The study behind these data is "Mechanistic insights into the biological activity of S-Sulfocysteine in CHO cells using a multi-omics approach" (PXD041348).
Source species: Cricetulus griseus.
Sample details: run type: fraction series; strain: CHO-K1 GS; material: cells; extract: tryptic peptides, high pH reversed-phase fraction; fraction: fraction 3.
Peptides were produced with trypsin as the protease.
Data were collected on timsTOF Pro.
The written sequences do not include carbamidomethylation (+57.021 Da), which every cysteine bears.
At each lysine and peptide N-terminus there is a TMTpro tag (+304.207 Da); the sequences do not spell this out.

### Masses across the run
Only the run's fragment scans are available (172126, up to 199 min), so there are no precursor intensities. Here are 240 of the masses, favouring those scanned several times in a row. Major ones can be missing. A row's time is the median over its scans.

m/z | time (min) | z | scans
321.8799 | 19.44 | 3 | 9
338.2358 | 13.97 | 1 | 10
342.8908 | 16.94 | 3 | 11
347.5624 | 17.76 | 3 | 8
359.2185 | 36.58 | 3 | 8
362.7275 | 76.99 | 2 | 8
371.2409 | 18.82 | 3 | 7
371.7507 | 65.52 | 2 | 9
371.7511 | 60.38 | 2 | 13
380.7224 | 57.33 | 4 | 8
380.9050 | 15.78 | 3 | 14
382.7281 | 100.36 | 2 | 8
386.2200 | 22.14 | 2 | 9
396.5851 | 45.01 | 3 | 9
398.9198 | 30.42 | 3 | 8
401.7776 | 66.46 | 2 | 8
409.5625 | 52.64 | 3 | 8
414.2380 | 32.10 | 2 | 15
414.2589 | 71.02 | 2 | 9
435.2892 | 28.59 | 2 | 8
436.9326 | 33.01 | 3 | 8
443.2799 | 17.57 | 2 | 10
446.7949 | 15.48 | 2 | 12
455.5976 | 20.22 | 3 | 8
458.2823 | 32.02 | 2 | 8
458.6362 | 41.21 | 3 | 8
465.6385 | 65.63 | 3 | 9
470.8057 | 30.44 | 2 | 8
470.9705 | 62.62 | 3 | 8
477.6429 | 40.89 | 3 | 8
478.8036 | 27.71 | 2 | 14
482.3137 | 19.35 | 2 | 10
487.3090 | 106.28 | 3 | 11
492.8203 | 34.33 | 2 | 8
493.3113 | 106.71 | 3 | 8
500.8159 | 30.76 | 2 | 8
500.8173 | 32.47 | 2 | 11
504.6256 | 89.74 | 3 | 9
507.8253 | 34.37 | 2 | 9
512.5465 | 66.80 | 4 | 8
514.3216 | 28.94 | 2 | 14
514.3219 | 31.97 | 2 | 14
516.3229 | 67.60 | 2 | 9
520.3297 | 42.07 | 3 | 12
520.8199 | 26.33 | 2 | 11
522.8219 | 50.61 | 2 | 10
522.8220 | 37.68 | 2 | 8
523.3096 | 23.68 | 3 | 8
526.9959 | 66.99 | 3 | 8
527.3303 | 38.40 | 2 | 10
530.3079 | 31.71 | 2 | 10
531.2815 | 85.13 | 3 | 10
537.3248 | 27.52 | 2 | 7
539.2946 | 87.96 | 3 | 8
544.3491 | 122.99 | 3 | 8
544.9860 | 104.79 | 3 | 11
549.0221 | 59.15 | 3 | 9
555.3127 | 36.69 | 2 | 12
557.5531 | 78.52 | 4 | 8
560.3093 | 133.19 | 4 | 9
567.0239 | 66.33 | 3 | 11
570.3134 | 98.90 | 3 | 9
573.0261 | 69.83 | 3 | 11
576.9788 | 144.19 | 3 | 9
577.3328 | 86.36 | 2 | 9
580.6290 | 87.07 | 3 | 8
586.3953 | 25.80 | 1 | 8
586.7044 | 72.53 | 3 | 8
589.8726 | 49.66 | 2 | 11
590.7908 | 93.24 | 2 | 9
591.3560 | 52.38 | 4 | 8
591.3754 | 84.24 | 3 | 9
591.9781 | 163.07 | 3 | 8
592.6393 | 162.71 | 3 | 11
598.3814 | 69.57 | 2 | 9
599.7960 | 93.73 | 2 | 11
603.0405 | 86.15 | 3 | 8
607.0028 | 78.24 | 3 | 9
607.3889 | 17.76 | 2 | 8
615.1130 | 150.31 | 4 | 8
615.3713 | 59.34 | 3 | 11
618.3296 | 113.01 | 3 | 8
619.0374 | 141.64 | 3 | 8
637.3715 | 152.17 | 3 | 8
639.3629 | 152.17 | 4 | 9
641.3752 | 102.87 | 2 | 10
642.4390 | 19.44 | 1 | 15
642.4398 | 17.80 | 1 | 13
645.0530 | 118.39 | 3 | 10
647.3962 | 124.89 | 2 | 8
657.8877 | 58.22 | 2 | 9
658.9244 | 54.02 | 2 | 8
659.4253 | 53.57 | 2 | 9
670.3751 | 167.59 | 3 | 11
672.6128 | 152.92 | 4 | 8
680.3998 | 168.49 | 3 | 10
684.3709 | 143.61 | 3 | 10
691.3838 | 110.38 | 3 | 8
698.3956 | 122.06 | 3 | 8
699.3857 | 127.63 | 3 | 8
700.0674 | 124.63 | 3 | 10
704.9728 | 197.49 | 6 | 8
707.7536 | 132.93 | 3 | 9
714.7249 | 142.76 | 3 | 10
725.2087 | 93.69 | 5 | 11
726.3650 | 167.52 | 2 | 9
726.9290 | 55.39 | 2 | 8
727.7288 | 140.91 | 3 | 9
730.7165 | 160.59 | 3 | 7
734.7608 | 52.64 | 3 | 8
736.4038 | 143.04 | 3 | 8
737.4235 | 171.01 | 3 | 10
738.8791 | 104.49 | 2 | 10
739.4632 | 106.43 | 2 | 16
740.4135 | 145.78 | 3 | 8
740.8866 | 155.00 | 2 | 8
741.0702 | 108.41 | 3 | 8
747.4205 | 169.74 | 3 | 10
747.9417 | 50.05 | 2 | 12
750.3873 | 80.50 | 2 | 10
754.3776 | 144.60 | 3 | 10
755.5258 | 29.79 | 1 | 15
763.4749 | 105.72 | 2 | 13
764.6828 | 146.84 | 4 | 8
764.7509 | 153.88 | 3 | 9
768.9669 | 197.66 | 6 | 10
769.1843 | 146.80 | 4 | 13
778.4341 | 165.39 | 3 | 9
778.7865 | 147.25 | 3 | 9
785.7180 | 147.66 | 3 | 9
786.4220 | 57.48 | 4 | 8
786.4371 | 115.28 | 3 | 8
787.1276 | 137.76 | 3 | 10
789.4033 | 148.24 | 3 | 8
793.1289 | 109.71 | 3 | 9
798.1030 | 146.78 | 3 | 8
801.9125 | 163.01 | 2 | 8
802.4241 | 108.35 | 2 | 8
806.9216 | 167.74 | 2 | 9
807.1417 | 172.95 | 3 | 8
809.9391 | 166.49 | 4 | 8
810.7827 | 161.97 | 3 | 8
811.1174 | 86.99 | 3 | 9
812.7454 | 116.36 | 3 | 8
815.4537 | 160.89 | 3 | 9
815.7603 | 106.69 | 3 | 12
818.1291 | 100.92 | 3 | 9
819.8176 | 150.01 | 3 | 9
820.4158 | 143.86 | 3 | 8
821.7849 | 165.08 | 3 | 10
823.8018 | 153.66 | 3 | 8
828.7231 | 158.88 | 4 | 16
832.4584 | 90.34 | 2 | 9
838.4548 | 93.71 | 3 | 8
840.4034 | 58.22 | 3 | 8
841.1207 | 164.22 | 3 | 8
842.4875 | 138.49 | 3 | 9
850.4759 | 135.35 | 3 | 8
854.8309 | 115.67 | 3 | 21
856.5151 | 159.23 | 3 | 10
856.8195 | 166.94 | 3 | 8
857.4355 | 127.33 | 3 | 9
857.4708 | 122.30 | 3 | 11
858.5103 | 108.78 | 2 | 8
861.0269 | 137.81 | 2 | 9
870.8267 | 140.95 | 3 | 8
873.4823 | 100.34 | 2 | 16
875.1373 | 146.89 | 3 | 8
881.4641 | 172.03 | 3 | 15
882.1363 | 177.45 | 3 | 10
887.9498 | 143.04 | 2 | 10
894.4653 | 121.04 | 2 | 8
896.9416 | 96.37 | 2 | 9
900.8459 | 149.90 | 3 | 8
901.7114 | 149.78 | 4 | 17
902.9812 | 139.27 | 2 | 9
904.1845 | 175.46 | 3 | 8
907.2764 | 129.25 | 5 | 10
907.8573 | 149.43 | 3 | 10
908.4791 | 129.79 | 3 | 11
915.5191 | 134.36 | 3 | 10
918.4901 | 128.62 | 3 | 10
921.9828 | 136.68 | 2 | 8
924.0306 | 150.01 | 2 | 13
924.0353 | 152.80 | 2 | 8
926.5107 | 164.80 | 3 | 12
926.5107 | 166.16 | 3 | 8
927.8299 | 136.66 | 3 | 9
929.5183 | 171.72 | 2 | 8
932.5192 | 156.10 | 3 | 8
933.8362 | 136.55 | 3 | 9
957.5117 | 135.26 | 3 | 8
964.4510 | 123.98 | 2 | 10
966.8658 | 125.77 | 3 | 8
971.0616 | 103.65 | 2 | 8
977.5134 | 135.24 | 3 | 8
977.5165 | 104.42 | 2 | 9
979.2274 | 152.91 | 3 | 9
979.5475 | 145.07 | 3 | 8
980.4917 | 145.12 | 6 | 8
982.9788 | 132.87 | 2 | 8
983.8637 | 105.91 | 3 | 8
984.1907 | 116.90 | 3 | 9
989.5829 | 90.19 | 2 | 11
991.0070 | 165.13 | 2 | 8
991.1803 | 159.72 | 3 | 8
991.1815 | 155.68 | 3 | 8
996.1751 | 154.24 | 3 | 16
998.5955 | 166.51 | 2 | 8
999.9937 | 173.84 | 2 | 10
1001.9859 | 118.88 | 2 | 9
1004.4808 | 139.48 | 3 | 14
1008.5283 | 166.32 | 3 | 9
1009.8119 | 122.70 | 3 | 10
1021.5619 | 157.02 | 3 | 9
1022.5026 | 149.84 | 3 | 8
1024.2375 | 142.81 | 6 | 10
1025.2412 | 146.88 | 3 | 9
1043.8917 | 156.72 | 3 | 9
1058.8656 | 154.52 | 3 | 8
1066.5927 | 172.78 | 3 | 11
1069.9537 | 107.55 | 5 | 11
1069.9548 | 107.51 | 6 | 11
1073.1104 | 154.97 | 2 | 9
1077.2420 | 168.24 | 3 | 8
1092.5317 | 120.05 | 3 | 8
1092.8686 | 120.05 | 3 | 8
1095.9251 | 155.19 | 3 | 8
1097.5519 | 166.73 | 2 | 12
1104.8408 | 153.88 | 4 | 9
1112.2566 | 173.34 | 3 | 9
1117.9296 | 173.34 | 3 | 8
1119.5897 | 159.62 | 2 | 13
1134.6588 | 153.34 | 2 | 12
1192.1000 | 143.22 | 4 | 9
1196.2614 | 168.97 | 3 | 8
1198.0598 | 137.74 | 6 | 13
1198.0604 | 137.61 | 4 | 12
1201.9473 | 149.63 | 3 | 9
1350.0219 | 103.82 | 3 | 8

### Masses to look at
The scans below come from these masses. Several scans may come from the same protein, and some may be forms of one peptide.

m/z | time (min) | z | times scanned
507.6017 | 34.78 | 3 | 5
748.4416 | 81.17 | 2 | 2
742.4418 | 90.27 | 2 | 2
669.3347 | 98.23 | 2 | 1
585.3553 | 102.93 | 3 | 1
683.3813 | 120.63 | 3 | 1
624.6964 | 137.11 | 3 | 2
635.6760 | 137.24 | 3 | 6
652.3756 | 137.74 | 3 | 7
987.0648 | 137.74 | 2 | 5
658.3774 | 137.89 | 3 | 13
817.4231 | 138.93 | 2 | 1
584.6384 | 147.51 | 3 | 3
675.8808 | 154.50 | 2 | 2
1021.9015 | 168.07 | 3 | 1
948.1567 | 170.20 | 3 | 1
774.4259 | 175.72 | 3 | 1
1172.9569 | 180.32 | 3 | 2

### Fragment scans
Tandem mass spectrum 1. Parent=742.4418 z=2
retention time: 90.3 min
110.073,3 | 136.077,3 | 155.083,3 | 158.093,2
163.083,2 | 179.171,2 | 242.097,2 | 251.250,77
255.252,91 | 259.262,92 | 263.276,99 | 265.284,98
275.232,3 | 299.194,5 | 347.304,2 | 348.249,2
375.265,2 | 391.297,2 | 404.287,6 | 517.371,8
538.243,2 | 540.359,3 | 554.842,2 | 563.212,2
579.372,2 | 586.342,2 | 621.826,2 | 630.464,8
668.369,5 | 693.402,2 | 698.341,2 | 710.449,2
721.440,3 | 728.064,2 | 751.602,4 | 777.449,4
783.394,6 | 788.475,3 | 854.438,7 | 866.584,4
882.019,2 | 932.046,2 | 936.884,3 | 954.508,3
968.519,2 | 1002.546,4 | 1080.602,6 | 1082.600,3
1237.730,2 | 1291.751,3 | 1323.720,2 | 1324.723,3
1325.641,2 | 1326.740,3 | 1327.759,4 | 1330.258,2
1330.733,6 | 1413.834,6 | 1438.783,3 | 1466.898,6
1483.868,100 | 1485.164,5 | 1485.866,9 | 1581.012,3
Potential peptides: {"VIIADCGK": "65%", "something unlisted": "35%"}
From: Peptidyl-prolyl cis-trans isomerase (Ppib, G3H533), if the peptide is right
Peak annotations: 404.29 [b1], 517.37 [b2], 668.37 [y3], 783.39 [y4], 854.44 [y5], 1080.60 [y7]

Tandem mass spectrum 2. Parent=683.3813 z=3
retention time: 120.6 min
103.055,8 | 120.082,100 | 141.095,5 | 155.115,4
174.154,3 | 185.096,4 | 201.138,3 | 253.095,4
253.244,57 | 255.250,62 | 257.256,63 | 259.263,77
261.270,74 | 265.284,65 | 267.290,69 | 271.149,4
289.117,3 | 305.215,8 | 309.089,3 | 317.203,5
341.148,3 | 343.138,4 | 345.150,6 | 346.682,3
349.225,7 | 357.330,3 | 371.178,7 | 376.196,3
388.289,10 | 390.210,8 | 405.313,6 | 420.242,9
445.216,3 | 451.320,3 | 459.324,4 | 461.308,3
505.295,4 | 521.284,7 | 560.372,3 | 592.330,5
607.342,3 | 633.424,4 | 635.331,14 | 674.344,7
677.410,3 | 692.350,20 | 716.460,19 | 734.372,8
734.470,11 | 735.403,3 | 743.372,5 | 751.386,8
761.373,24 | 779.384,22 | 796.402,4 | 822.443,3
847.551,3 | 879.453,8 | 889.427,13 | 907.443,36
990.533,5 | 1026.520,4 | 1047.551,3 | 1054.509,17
Potential peptides: {"DTNGSQFFITT(-18.01)VK": "80%", "DTNGSQFFIT(-18.01)TVK": "10%"}
Same sequence; the site is what is uncertain.
From: Peptidyl-prolyl cis-trans isomerase (Ppib, G3H533)
Peak annotations (top candidate): 120.08 [imm F], 305.22 [tag ion], 420.24 [b1], 451.32 [y1], 521.28 [b2], 607.34 [a3], 633.42 [y3], 635.33 [b3], 674.34 [b4-H2O], 692.35 [b4], 716.46 [y4-H2O], 734.47 [y4], 751.39 [a5], 761.37 [b5-H2O], 779.38 [b5], 847.55 [y5], 879.45 [a6], 889.43 [b6-H2O], 907.44 [b6], 1026.52 [a7], 1054.51 [b7]

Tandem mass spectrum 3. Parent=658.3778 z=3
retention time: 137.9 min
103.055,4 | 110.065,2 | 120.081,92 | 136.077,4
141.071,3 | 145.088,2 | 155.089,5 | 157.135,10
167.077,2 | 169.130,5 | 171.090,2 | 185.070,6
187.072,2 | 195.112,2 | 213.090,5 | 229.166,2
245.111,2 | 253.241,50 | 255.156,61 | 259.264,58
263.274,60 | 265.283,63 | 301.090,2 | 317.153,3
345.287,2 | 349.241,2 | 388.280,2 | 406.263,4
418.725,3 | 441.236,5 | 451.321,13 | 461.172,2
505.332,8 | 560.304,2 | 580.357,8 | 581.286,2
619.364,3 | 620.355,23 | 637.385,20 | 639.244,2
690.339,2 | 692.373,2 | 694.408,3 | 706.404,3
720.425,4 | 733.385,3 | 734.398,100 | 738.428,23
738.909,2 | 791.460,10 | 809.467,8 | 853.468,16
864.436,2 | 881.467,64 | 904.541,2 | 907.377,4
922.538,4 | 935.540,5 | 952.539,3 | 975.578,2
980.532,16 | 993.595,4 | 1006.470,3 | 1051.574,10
Potential peptides: {"TVDNFVALATGEK": "99%"}
From: Peptidyl-prolyl cis-trans isomerase (Ppib, G3H533)
Peak annotations: 120.08 [imm F], 187.07 [internal GE], 406.26 [b1], 451.32 [y1], 505.33 [b2], 580.36 [y2], 619.36 [y3-H2O], 620.36 [b3], 637.39 [y3], 706.40 [a4], 720.43 [y4-H2O], 734.40 [b4], 738.43 [y4], 791.46 [y5-H2O], 809.47 [y5], 853.47 [a5], 864.44 [b5-NH3], 881.47 [b5], 904.54 [y6-H2O], 922.54 [y6], 952.54 [a6], 975.58 [y7-H2O], 980.53 [b6], 993.60 [y7], 1051.57 [b7]

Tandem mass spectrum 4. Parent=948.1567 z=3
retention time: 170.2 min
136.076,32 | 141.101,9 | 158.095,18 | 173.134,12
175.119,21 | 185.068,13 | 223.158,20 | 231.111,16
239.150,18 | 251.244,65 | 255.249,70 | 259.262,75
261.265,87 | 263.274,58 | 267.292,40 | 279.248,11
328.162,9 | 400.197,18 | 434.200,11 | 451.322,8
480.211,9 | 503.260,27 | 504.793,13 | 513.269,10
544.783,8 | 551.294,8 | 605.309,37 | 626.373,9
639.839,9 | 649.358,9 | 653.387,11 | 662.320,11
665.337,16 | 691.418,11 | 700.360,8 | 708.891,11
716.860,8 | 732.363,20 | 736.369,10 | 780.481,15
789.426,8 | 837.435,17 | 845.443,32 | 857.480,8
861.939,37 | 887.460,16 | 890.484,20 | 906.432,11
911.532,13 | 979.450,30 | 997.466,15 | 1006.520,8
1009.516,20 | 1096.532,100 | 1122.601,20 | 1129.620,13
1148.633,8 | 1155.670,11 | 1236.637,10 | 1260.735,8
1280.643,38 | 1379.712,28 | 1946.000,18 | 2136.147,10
Potential peptides: {"DGSTATCVLAVDNILYIANLGDSR": "90%"}
From: Integrin-linked kinase-associated serine/threonine phosphatase 2C (Ilkap, A0A8C2LJ92)
Peak annotations: 136.08 [imm Y], 158.10 [y1-NH3], 175.12 [y1], 434.20 [y4], 665.34 [b4], 732.36 [y7], 736.37 [b5], 837.44 [b6], 845.44 [y8], 979.45 [b7-H2O], 997.47 [b7], 1096.53 [b8], 1280.64 [b10], 1379.71 [b11]

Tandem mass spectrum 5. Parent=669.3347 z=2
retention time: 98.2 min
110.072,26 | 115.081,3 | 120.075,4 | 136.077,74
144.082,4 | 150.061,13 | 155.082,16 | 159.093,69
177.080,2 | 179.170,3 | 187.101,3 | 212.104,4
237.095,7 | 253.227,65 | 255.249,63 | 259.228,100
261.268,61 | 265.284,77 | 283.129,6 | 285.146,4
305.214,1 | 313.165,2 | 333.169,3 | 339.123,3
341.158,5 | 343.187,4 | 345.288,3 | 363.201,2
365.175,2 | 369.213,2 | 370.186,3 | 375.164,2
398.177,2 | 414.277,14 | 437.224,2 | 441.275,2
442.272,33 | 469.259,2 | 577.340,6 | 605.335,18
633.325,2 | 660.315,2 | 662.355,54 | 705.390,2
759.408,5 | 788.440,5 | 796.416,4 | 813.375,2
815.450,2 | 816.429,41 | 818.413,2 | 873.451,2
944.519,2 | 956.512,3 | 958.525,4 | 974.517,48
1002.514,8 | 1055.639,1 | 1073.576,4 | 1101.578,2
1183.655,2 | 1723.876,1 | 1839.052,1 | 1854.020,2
Potential peptides: {"HYGPGWVSM": "99%"}
From: Peptidyl-prolyl cis-trans isomerase (Ppib, G3H533)
Peak annotations: 110.07 [imm H], 136.08 [imm Y], 155.08 [internal GP], 159.09 [imm W], 212.10 [internal GPG], 305.21 [tag ion], 341.16 [internal PGW], 375.16 [internal YGPG], 414.28 [a1], 442.27 [b1], 577.34 [a2], 605.34 [b2], 662.36 [b3], 759.41 [b4], 788.44 [a5], 816.43 [b5], 974.52 [a6], 1002.51 [b6], 1073.58 [a7], 1101.58 [b7]

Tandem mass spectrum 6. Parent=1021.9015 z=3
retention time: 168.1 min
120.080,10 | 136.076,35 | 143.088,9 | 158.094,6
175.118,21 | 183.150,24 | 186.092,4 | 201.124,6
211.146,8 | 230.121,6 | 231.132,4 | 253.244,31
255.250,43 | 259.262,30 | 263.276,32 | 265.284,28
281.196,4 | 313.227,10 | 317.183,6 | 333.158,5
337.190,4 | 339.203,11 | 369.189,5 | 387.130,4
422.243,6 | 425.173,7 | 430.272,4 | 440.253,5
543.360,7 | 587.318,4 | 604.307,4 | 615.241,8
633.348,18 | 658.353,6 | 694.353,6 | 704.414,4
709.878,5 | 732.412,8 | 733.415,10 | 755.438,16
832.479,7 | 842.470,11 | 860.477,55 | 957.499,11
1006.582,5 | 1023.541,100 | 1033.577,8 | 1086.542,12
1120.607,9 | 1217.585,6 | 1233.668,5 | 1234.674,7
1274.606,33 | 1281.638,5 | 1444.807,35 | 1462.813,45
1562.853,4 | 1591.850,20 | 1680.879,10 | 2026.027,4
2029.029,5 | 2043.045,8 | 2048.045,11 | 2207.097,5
Potential peptides: {"QEAVGILESTLISDACKSLQHR": "50%", "something unlisted": "50%"}
From: Uncharacterized protein (H671_2g6621, A0A061IJJ1), if the peptide is right
Peak annotations: 158.09 [y1-NH3], 175.12 [y1], 633.35 [b3], 709.88 [y9 2+], 732.41 [b4]

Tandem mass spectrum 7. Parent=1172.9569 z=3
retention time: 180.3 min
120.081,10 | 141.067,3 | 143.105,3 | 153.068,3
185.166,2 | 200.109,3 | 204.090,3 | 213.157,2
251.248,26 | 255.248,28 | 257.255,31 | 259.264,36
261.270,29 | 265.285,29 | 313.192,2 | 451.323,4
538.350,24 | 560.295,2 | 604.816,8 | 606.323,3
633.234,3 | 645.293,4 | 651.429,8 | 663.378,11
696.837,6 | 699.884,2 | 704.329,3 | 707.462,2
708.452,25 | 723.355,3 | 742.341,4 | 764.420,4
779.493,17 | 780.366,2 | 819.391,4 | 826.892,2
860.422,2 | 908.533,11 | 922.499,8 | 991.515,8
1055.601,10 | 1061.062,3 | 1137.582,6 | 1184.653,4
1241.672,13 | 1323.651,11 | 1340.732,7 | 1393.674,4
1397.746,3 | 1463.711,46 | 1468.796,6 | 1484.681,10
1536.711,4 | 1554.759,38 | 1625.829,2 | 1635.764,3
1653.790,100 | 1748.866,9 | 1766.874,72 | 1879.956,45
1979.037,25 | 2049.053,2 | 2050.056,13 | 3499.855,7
Potential peptides: not identified

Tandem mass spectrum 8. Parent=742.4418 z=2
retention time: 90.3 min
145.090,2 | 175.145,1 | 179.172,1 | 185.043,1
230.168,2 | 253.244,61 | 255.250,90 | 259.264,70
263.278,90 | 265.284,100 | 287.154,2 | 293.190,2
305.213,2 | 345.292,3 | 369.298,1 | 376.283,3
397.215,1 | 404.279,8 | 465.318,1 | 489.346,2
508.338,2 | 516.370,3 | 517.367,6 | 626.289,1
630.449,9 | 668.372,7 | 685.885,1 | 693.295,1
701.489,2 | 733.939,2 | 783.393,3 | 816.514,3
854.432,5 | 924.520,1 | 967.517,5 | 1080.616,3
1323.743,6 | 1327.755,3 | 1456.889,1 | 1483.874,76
Potential peptides: {"VIIADCGK": "90%"}
From: Peptidyl-prolyl cis-trans isomerase (Ppib, G3H533)
Peak annotations: 305.21 [tag ion], 376.28 [a1], 404.28 [b1], 508.34 [y2], 517.37 [b2], 630.45 [b3], 668.37 [y3], 701.49 [b4], 733.94 [precursor-NH3 2+], 783.39 [y4], 816.51 [b5], 854.43 [y5], 967.52 [y6], 1080.62 [y7], 1483.87 [precursor]

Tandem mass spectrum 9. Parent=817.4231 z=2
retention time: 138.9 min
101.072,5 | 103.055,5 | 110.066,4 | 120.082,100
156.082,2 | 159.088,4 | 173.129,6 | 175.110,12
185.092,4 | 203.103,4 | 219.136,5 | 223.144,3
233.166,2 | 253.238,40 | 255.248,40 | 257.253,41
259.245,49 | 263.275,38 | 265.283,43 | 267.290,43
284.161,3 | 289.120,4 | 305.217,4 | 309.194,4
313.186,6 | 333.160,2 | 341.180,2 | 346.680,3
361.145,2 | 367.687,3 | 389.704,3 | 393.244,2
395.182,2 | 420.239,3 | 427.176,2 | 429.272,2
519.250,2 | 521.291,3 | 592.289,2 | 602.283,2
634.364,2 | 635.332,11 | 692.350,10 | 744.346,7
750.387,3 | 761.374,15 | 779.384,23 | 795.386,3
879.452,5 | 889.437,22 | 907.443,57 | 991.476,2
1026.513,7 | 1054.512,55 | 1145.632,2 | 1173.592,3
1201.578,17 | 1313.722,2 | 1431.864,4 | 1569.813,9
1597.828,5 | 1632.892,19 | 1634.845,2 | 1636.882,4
Potential peptides: {"DTNGSQFFITTV": "99%"}
From: Peptidyl-prolyl cis-trans isomerase (Ppib, G3H533)
Peak annotations: 101.07 [imm Q], 120.08 [imm F], 185.09 [internal TT-H2O], 203.10 [internal TT], 219.14 [y2], 420.24 [b1], 521.29 [b2], 635.33 [b3], 692.35 [b4], 761.37 [b5-H2O], 779.38 [b5], 879.45 [a6], 889.44 [b6-H2O], 907.44 [b6], 1026.51 [a7], 1054.51 [b7], 1173.59 [a8], 1201.58 [b8]

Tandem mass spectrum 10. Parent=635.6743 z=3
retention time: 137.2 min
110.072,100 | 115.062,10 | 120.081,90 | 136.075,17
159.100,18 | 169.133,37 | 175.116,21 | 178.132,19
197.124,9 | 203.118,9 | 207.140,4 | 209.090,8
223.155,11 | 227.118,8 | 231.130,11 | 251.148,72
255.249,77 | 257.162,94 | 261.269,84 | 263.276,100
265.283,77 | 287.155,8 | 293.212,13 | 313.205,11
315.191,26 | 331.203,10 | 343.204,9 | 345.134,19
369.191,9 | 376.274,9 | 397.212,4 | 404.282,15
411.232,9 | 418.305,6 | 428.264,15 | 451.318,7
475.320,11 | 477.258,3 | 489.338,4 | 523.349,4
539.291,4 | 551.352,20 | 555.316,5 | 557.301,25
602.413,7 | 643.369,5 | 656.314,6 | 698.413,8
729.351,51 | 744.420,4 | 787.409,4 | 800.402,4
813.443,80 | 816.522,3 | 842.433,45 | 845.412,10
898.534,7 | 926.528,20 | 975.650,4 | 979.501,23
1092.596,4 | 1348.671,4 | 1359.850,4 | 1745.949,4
Potential peptides: {"VFFDLHIGDEPVGR": "99%"}
From: Peptidyl-prolyl cis-trans isomerase (Ppib, G3H533)
Peak annotations: 110.07 [imm H], 120.08 [imm F], 175.12 [y1], 331.20 [y3], 404.28 [b1], 411.23 [y4-NH3], 428.26 [y4], 523.35 [a2], 539.29 [y5-H2O], 551.35 [b2], 557.30 [y5], 698.41 [b3], 729.35 [y7], 813.44 [b4], 842.43 [y8], 898.53 [a5], 926.53 [b5], 979.50 [y9], 1092.60 [y10]

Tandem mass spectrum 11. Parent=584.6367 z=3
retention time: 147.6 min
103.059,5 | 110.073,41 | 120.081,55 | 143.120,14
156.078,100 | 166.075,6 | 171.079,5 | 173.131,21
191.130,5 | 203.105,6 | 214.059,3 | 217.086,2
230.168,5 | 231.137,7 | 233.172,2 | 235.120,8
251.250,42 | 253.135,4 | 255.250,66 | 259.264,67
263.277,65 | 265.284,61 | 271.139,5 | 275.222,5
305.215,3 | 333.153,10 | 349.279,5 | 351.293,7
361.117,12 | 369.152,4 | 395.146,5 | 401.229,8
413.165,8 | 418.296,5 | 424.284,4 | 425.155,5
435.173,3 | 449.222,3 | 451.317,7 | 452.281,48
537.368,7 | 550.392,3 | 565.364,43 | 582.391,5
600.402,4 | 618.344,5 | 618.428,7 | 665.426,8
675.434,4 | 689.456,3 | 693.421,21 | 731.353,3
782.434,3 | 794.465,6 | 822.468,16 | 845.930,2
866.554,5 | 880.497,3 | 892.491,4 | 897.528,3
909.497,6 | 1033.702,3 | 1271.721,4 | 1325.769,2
Potential peptides: unidentified

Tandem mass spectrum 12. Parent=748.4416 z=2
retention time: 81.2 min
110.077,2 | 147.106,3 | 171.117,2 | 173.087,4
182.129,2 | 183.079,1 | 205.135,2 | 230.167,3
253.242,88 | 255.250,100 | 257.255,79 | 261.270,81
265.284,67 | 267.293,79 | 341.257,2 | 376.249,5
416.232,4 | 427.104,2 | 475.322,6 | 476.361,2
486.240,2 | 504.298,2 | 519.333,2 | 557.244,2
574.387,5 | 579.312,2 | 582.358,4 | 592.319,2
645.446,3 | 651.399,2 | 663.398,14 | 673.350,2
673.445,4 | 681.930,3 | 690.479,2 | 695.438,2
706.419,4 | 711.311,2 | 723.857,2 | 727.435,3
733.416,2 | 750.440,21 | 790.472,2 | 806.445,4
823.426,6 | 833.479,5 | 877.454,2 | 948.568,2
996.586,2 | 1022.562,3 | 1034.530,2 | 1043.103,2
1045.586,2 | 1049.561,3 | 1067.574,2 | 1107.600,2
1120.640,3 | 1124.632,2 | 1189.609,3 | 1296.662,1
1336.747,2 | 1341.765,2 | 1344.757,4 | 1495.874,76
Potential peptides: none found

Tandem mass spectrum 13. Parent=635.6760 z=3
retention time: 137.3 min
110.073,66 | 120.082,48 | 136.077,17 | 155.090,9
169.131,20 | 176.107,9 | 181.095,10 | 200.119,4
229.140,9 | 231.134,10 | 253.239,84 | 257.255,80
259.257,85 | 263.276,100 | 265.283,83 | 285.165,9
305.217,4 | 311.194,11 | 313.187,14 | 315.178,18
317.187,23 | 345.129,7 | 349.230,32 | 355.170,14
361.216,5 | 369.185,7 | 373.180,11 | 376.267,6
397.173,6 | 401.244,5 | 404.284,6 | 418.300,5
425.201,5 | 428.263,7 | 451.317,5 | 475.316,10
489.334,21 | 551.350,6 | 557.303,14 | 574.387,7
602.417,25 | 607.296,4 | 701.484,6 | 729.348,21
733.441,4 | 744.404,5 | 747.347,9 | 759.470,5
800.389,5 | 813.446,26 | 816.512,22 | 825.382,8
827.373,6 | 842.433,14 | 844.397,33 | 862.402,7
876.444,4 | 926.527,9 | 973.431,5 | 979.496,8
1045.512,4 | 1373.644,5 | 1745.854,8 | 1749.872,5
Same precursor as scan 10 and at about the same time. The peaks in common include that scan's b2, b4, b5, y4, y5, y7, y8 and y9.
Potential peptides: {"VFFDLHIGDEPVGR": "99%"}
From: Peptidyl-prolyl cis-trans isomerase (Ppib, G3H533)
Peak annotations: 110.07 [imm H], 120.08 [imm F], 404.28 [b1], 428.26 [y4], 551.35 [b2], 557.30 [y5], 729.35 [y7], 813.45 [b4], 842.43 [y8], 926.53 [b5], 979.50 [y9]

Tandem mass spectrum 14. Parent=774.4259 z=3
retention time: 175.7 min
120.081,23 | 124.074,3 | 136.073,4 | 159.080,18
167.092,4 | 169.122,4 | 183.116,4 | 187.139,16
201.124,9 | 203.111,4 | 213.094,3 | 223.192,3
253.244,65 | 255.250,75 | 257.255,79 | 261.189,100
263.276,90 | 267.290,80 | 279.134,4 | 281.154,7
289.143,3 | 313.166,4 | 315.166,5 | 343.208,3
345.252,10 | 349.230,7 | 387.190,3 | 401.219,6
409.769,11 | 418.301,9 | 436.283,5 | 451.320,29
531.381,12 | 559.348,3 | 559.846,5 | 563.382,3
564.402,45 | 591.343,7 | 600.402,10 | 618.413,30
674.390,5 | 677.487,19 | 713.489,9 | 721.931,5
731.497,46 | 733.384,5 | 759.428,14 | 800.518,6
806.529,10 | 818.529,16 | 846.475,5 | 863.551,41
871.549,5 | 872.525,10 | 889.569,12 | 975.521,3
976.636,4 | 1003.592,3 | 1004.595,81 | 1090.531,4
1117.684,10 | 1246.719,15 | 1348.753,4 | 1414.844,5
Potential peptides: {"ANTPALVFLDEIDSVLGSR": "75%", "something unlisted": "25%"}
From: ATPase family gene 2 protein homolog B (A0A8C2MWX3), if the peptide is right
Peak annotations: 120.08 [imm F], 591.34 [b3], 733.38 [y7], 759.43 [b5], 846.48 [y8], 872.53 [b6], 975.52 [y9], 1090.53 [y10]
Probable co-eluting peptide: ILSISADIETIGEILK (3+, m/z 775.14): 451.32 [y1], 531.38 [b2], 564.40 [y2], 618.41 [b3], 677.49 [y3], 731.50 [b4], 806.53 [y4], 818.53 [b5], 863.55 [y5], 889.57 [b6], 976.64 [y6], 1004.60 [b7], 1117.68 [b8], 1246.72 [b9]

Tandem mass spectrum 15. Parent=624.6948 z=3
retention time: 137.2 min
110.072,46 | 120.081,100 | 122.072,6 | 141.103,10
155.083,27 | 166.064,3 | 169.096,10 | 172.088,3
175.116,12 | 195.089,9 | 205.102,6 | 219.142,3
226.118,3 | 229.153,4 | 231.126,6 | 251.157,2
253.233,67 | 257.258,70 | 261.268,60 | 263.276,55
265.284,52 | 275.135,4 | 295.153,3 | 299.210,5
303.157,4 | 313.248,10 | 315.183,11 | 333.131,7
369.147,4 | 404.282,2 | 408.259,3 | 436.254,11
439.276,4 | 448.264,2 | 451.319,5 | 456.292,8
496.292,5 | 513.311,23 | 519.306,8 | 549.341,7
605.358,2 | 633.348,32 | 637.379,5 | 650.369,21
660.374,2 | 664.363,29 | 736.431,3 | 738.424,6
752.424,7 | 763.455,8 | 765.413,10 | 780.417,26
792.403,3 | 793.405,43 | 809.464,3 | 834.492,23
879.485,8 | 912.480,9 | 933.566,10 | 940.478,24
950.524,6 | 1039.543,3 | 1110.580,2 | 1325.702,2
Relative to scan 3, the neutral mass is about 101.05 Da lighter. Recurring here: scan 3's y1, y3, y4 and y5. Shifted by that mass: that scan's b2 to 404.28 (b1 here), b3 to 519.31 (b2 here), b4 to 633.35 (b3 here), b5 to 780.42 (b4 here), b6 to 879.49 (b5 here).
Potential peptides: {"VDNFVALATGEK": "98%"}
From: Peptidyl-prolyl cis-trans isomerase (Ppib, G3H533)
Peak annotations: 120.08 [imm F], 404.28 [b1], 451.32 [y1], 519.31 [b2], 605.36 [a3], 633.35 [b3], 637.38 [y3], 738.42 [y4], 752.42 [a4], 780.42 [b4], 809.46 [y5], 879.49 [b5], 950.52 [b6]

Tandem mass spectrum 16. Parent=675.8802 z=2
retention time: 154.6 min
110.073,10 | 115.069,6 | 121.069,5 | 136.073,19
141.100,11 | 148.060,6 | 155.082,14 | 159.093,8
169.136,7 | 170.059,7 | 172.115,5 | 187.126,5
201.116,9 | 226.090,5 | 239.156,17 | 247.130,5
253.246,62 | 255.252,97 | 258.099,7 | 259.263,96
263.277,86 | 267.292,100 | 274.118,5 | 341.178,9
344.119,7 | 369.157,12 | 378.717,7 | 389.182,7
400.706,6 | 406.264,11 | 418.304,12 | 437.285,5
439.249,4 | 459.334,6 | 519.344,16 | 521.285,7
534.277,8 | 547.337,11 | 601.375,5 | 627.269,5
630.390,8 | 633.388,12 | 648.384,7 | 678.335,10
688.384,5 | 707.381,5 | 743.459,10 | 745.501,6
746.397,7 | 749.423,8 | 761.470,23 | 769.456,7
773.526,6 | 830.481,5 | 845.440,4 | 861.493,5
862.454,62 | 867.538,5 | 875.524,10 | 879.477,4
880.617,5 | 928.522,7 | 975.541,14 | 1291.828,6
Potential peptides: none found

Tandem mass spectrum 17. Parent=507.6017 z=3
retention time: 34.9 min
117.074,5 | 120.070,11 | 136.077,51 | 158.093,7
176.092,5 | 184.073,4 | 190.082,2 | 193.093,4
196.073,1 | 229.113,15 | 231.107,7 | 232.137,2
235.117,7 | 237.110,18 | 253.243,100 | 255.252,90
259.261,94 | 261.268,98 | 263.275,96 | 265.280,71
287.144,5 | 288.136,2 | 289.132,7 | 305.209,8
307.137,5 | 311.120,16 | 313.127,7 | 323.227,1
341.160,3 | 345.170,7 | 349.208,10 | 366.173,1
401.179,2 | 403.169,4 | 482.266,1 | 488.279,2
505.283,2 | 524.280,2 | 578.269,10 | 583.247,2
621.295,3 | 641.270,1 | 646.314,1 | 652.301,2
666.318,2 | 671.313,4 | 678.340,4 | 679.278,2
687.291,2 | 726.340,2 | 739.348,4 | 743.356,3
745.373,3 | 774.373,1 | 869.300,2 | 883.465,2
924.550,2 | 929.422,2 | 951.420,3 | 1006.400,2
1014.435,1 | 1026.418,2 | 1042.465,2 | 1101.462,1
Potential peptides: none found

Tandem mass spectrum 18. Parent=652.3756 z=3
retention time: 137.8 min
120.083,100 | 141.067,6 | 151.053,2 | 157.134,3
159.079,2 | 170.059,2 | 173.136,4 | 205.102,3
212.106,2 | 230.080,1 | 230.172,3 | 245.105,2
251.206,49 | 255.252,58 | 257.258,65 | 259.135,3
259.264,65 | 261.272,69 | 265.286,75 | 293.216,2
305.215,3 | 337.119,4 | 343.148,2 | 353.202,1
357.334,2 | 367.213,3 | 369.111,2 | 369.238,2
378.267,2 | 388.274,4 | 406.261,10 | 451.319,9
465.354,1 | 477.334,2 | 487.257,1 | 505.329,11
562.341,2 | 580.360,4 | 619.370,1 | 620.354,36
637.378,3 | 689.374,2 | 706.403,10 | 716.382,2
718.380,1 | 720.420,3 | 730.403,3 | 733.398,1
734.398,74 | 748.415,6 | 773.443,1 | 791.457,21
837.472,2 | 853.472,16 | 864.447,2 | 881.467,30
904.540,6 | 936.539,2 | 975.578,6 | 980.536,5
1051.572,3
Potential peptides: none found

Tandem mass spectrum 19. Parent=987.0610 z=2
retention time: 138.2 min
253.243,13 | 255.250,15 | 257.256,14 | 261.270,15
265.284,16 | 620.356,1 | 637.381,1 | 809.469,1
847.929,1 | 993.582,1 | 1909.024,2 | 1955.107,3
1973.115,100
The same neutral mass as scan 3, in a different charge state and at about the same time. The peaks in common include scan 3's b3, y3, y5 and y7.
Potential peptides: {"TVDNFVALATGEK": "90%"}
From: Peptidyl-prolyl cis-trans isomerase (Ppib, G3H533)
Peak annotations: 620.36 [b3], 637.38 [y3], 809.47 [y5], 993.58 [y7], 1973.12 [precursor]

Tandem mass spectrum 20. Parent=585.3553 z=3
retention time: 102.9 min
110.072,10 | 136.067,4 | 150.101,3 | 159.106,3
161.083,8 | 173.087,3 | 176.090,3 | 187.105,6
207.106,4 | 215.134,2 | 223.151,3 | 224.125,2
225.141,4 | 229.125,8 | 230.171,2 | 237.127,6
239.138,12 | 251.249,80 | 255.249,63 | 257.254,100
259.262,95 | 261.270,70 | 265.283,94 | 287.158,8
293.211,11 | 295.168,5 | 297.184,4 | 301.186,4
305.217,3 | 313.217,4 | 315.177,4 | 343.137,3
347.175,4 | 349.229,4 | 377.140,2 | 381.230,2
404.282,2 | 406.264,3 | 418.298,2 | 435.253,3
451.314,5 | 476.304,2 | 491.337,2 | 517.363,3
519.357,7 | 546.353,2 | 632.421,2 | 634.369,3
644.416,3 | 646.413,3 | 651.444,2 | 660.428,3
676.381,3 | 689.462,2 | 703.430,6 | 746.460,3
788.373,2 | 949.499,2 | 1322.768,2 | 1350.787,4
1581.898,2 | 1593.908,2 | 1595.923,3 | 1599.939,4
Potential peptides: {"VLEGMDVVRK": "90%"}
From: Peptidyl-prolyl cis-trans isomerase (Ppib, G3H533)
Peak annotations: 404.28 [b1], 451.31 [y1], 517.36 [b2], 646.41 [b3], 689.46 [y3-NH3], 703.43 [b4], 949.50 [b6], 1350.79 [y9]

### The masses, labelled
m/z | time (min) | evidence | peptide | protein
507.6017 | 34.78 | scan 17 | unassigned | -
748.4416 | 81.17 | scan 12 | unassigned | -
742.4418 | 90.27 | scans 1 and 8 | VIIADCGK | Ppib
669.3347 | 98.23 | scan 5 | HYGPGWVSM | Ppib
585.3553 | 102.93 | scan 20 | VLEGMDVVRK | Ppib
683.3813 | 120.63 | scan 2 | DTNGSQFFITT(-18.01)VK (site uncertain) | Ppib
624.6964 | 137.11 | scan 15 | VDNFVALATGEK | Ppib
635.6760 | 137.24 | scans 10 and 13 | VFFDLHIGDEPVGR | Ppib
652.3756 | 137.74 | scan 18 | unassigned | -
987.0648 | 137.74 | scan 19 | TVDNFVALATGEK | Ppib
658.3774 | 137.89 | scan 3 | TVDNFVALATGEK | Ppib
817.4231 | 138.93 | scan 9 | DTNGSQFFITTV | Ppib
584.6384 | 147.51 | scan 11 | unassigned | -
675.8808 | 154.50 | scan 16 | unassigned | -
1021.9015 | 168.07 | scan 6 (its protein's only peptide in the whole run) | QEAVGILESTLISDACKSLQHR (only a guess) | Uncharacterized protein (A0A061IJJ1), if the peptide is right (rests on one peptide)
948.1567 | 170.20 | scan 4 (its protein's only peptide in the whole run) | DGSTATCVLAVDNILYIANLGDSR | Ilkap (rests on one peptide)
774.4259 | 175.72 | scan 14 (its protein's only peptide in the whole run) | ANTPALVFLDEIDSVLGSR (uncertain) | ATPase family gene 2 protein homolog B (A0A8C2MWX3), if the peptide is right (rests on one peptide)
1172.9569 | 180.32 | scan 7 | unassigned | -

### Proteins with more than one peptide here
- Scans 2, 3, 5, 8, 9, 10, 13, 15, 19 and 20: 8 peptides of Peptidyl-prolyl cis-trans isomerase (Ppib, G3H533). These scans cover residues 46-59, 72-84, 132-140, 146-158, 172-181 and 197-204 of its 216 residues. Scan 1 may belong here too.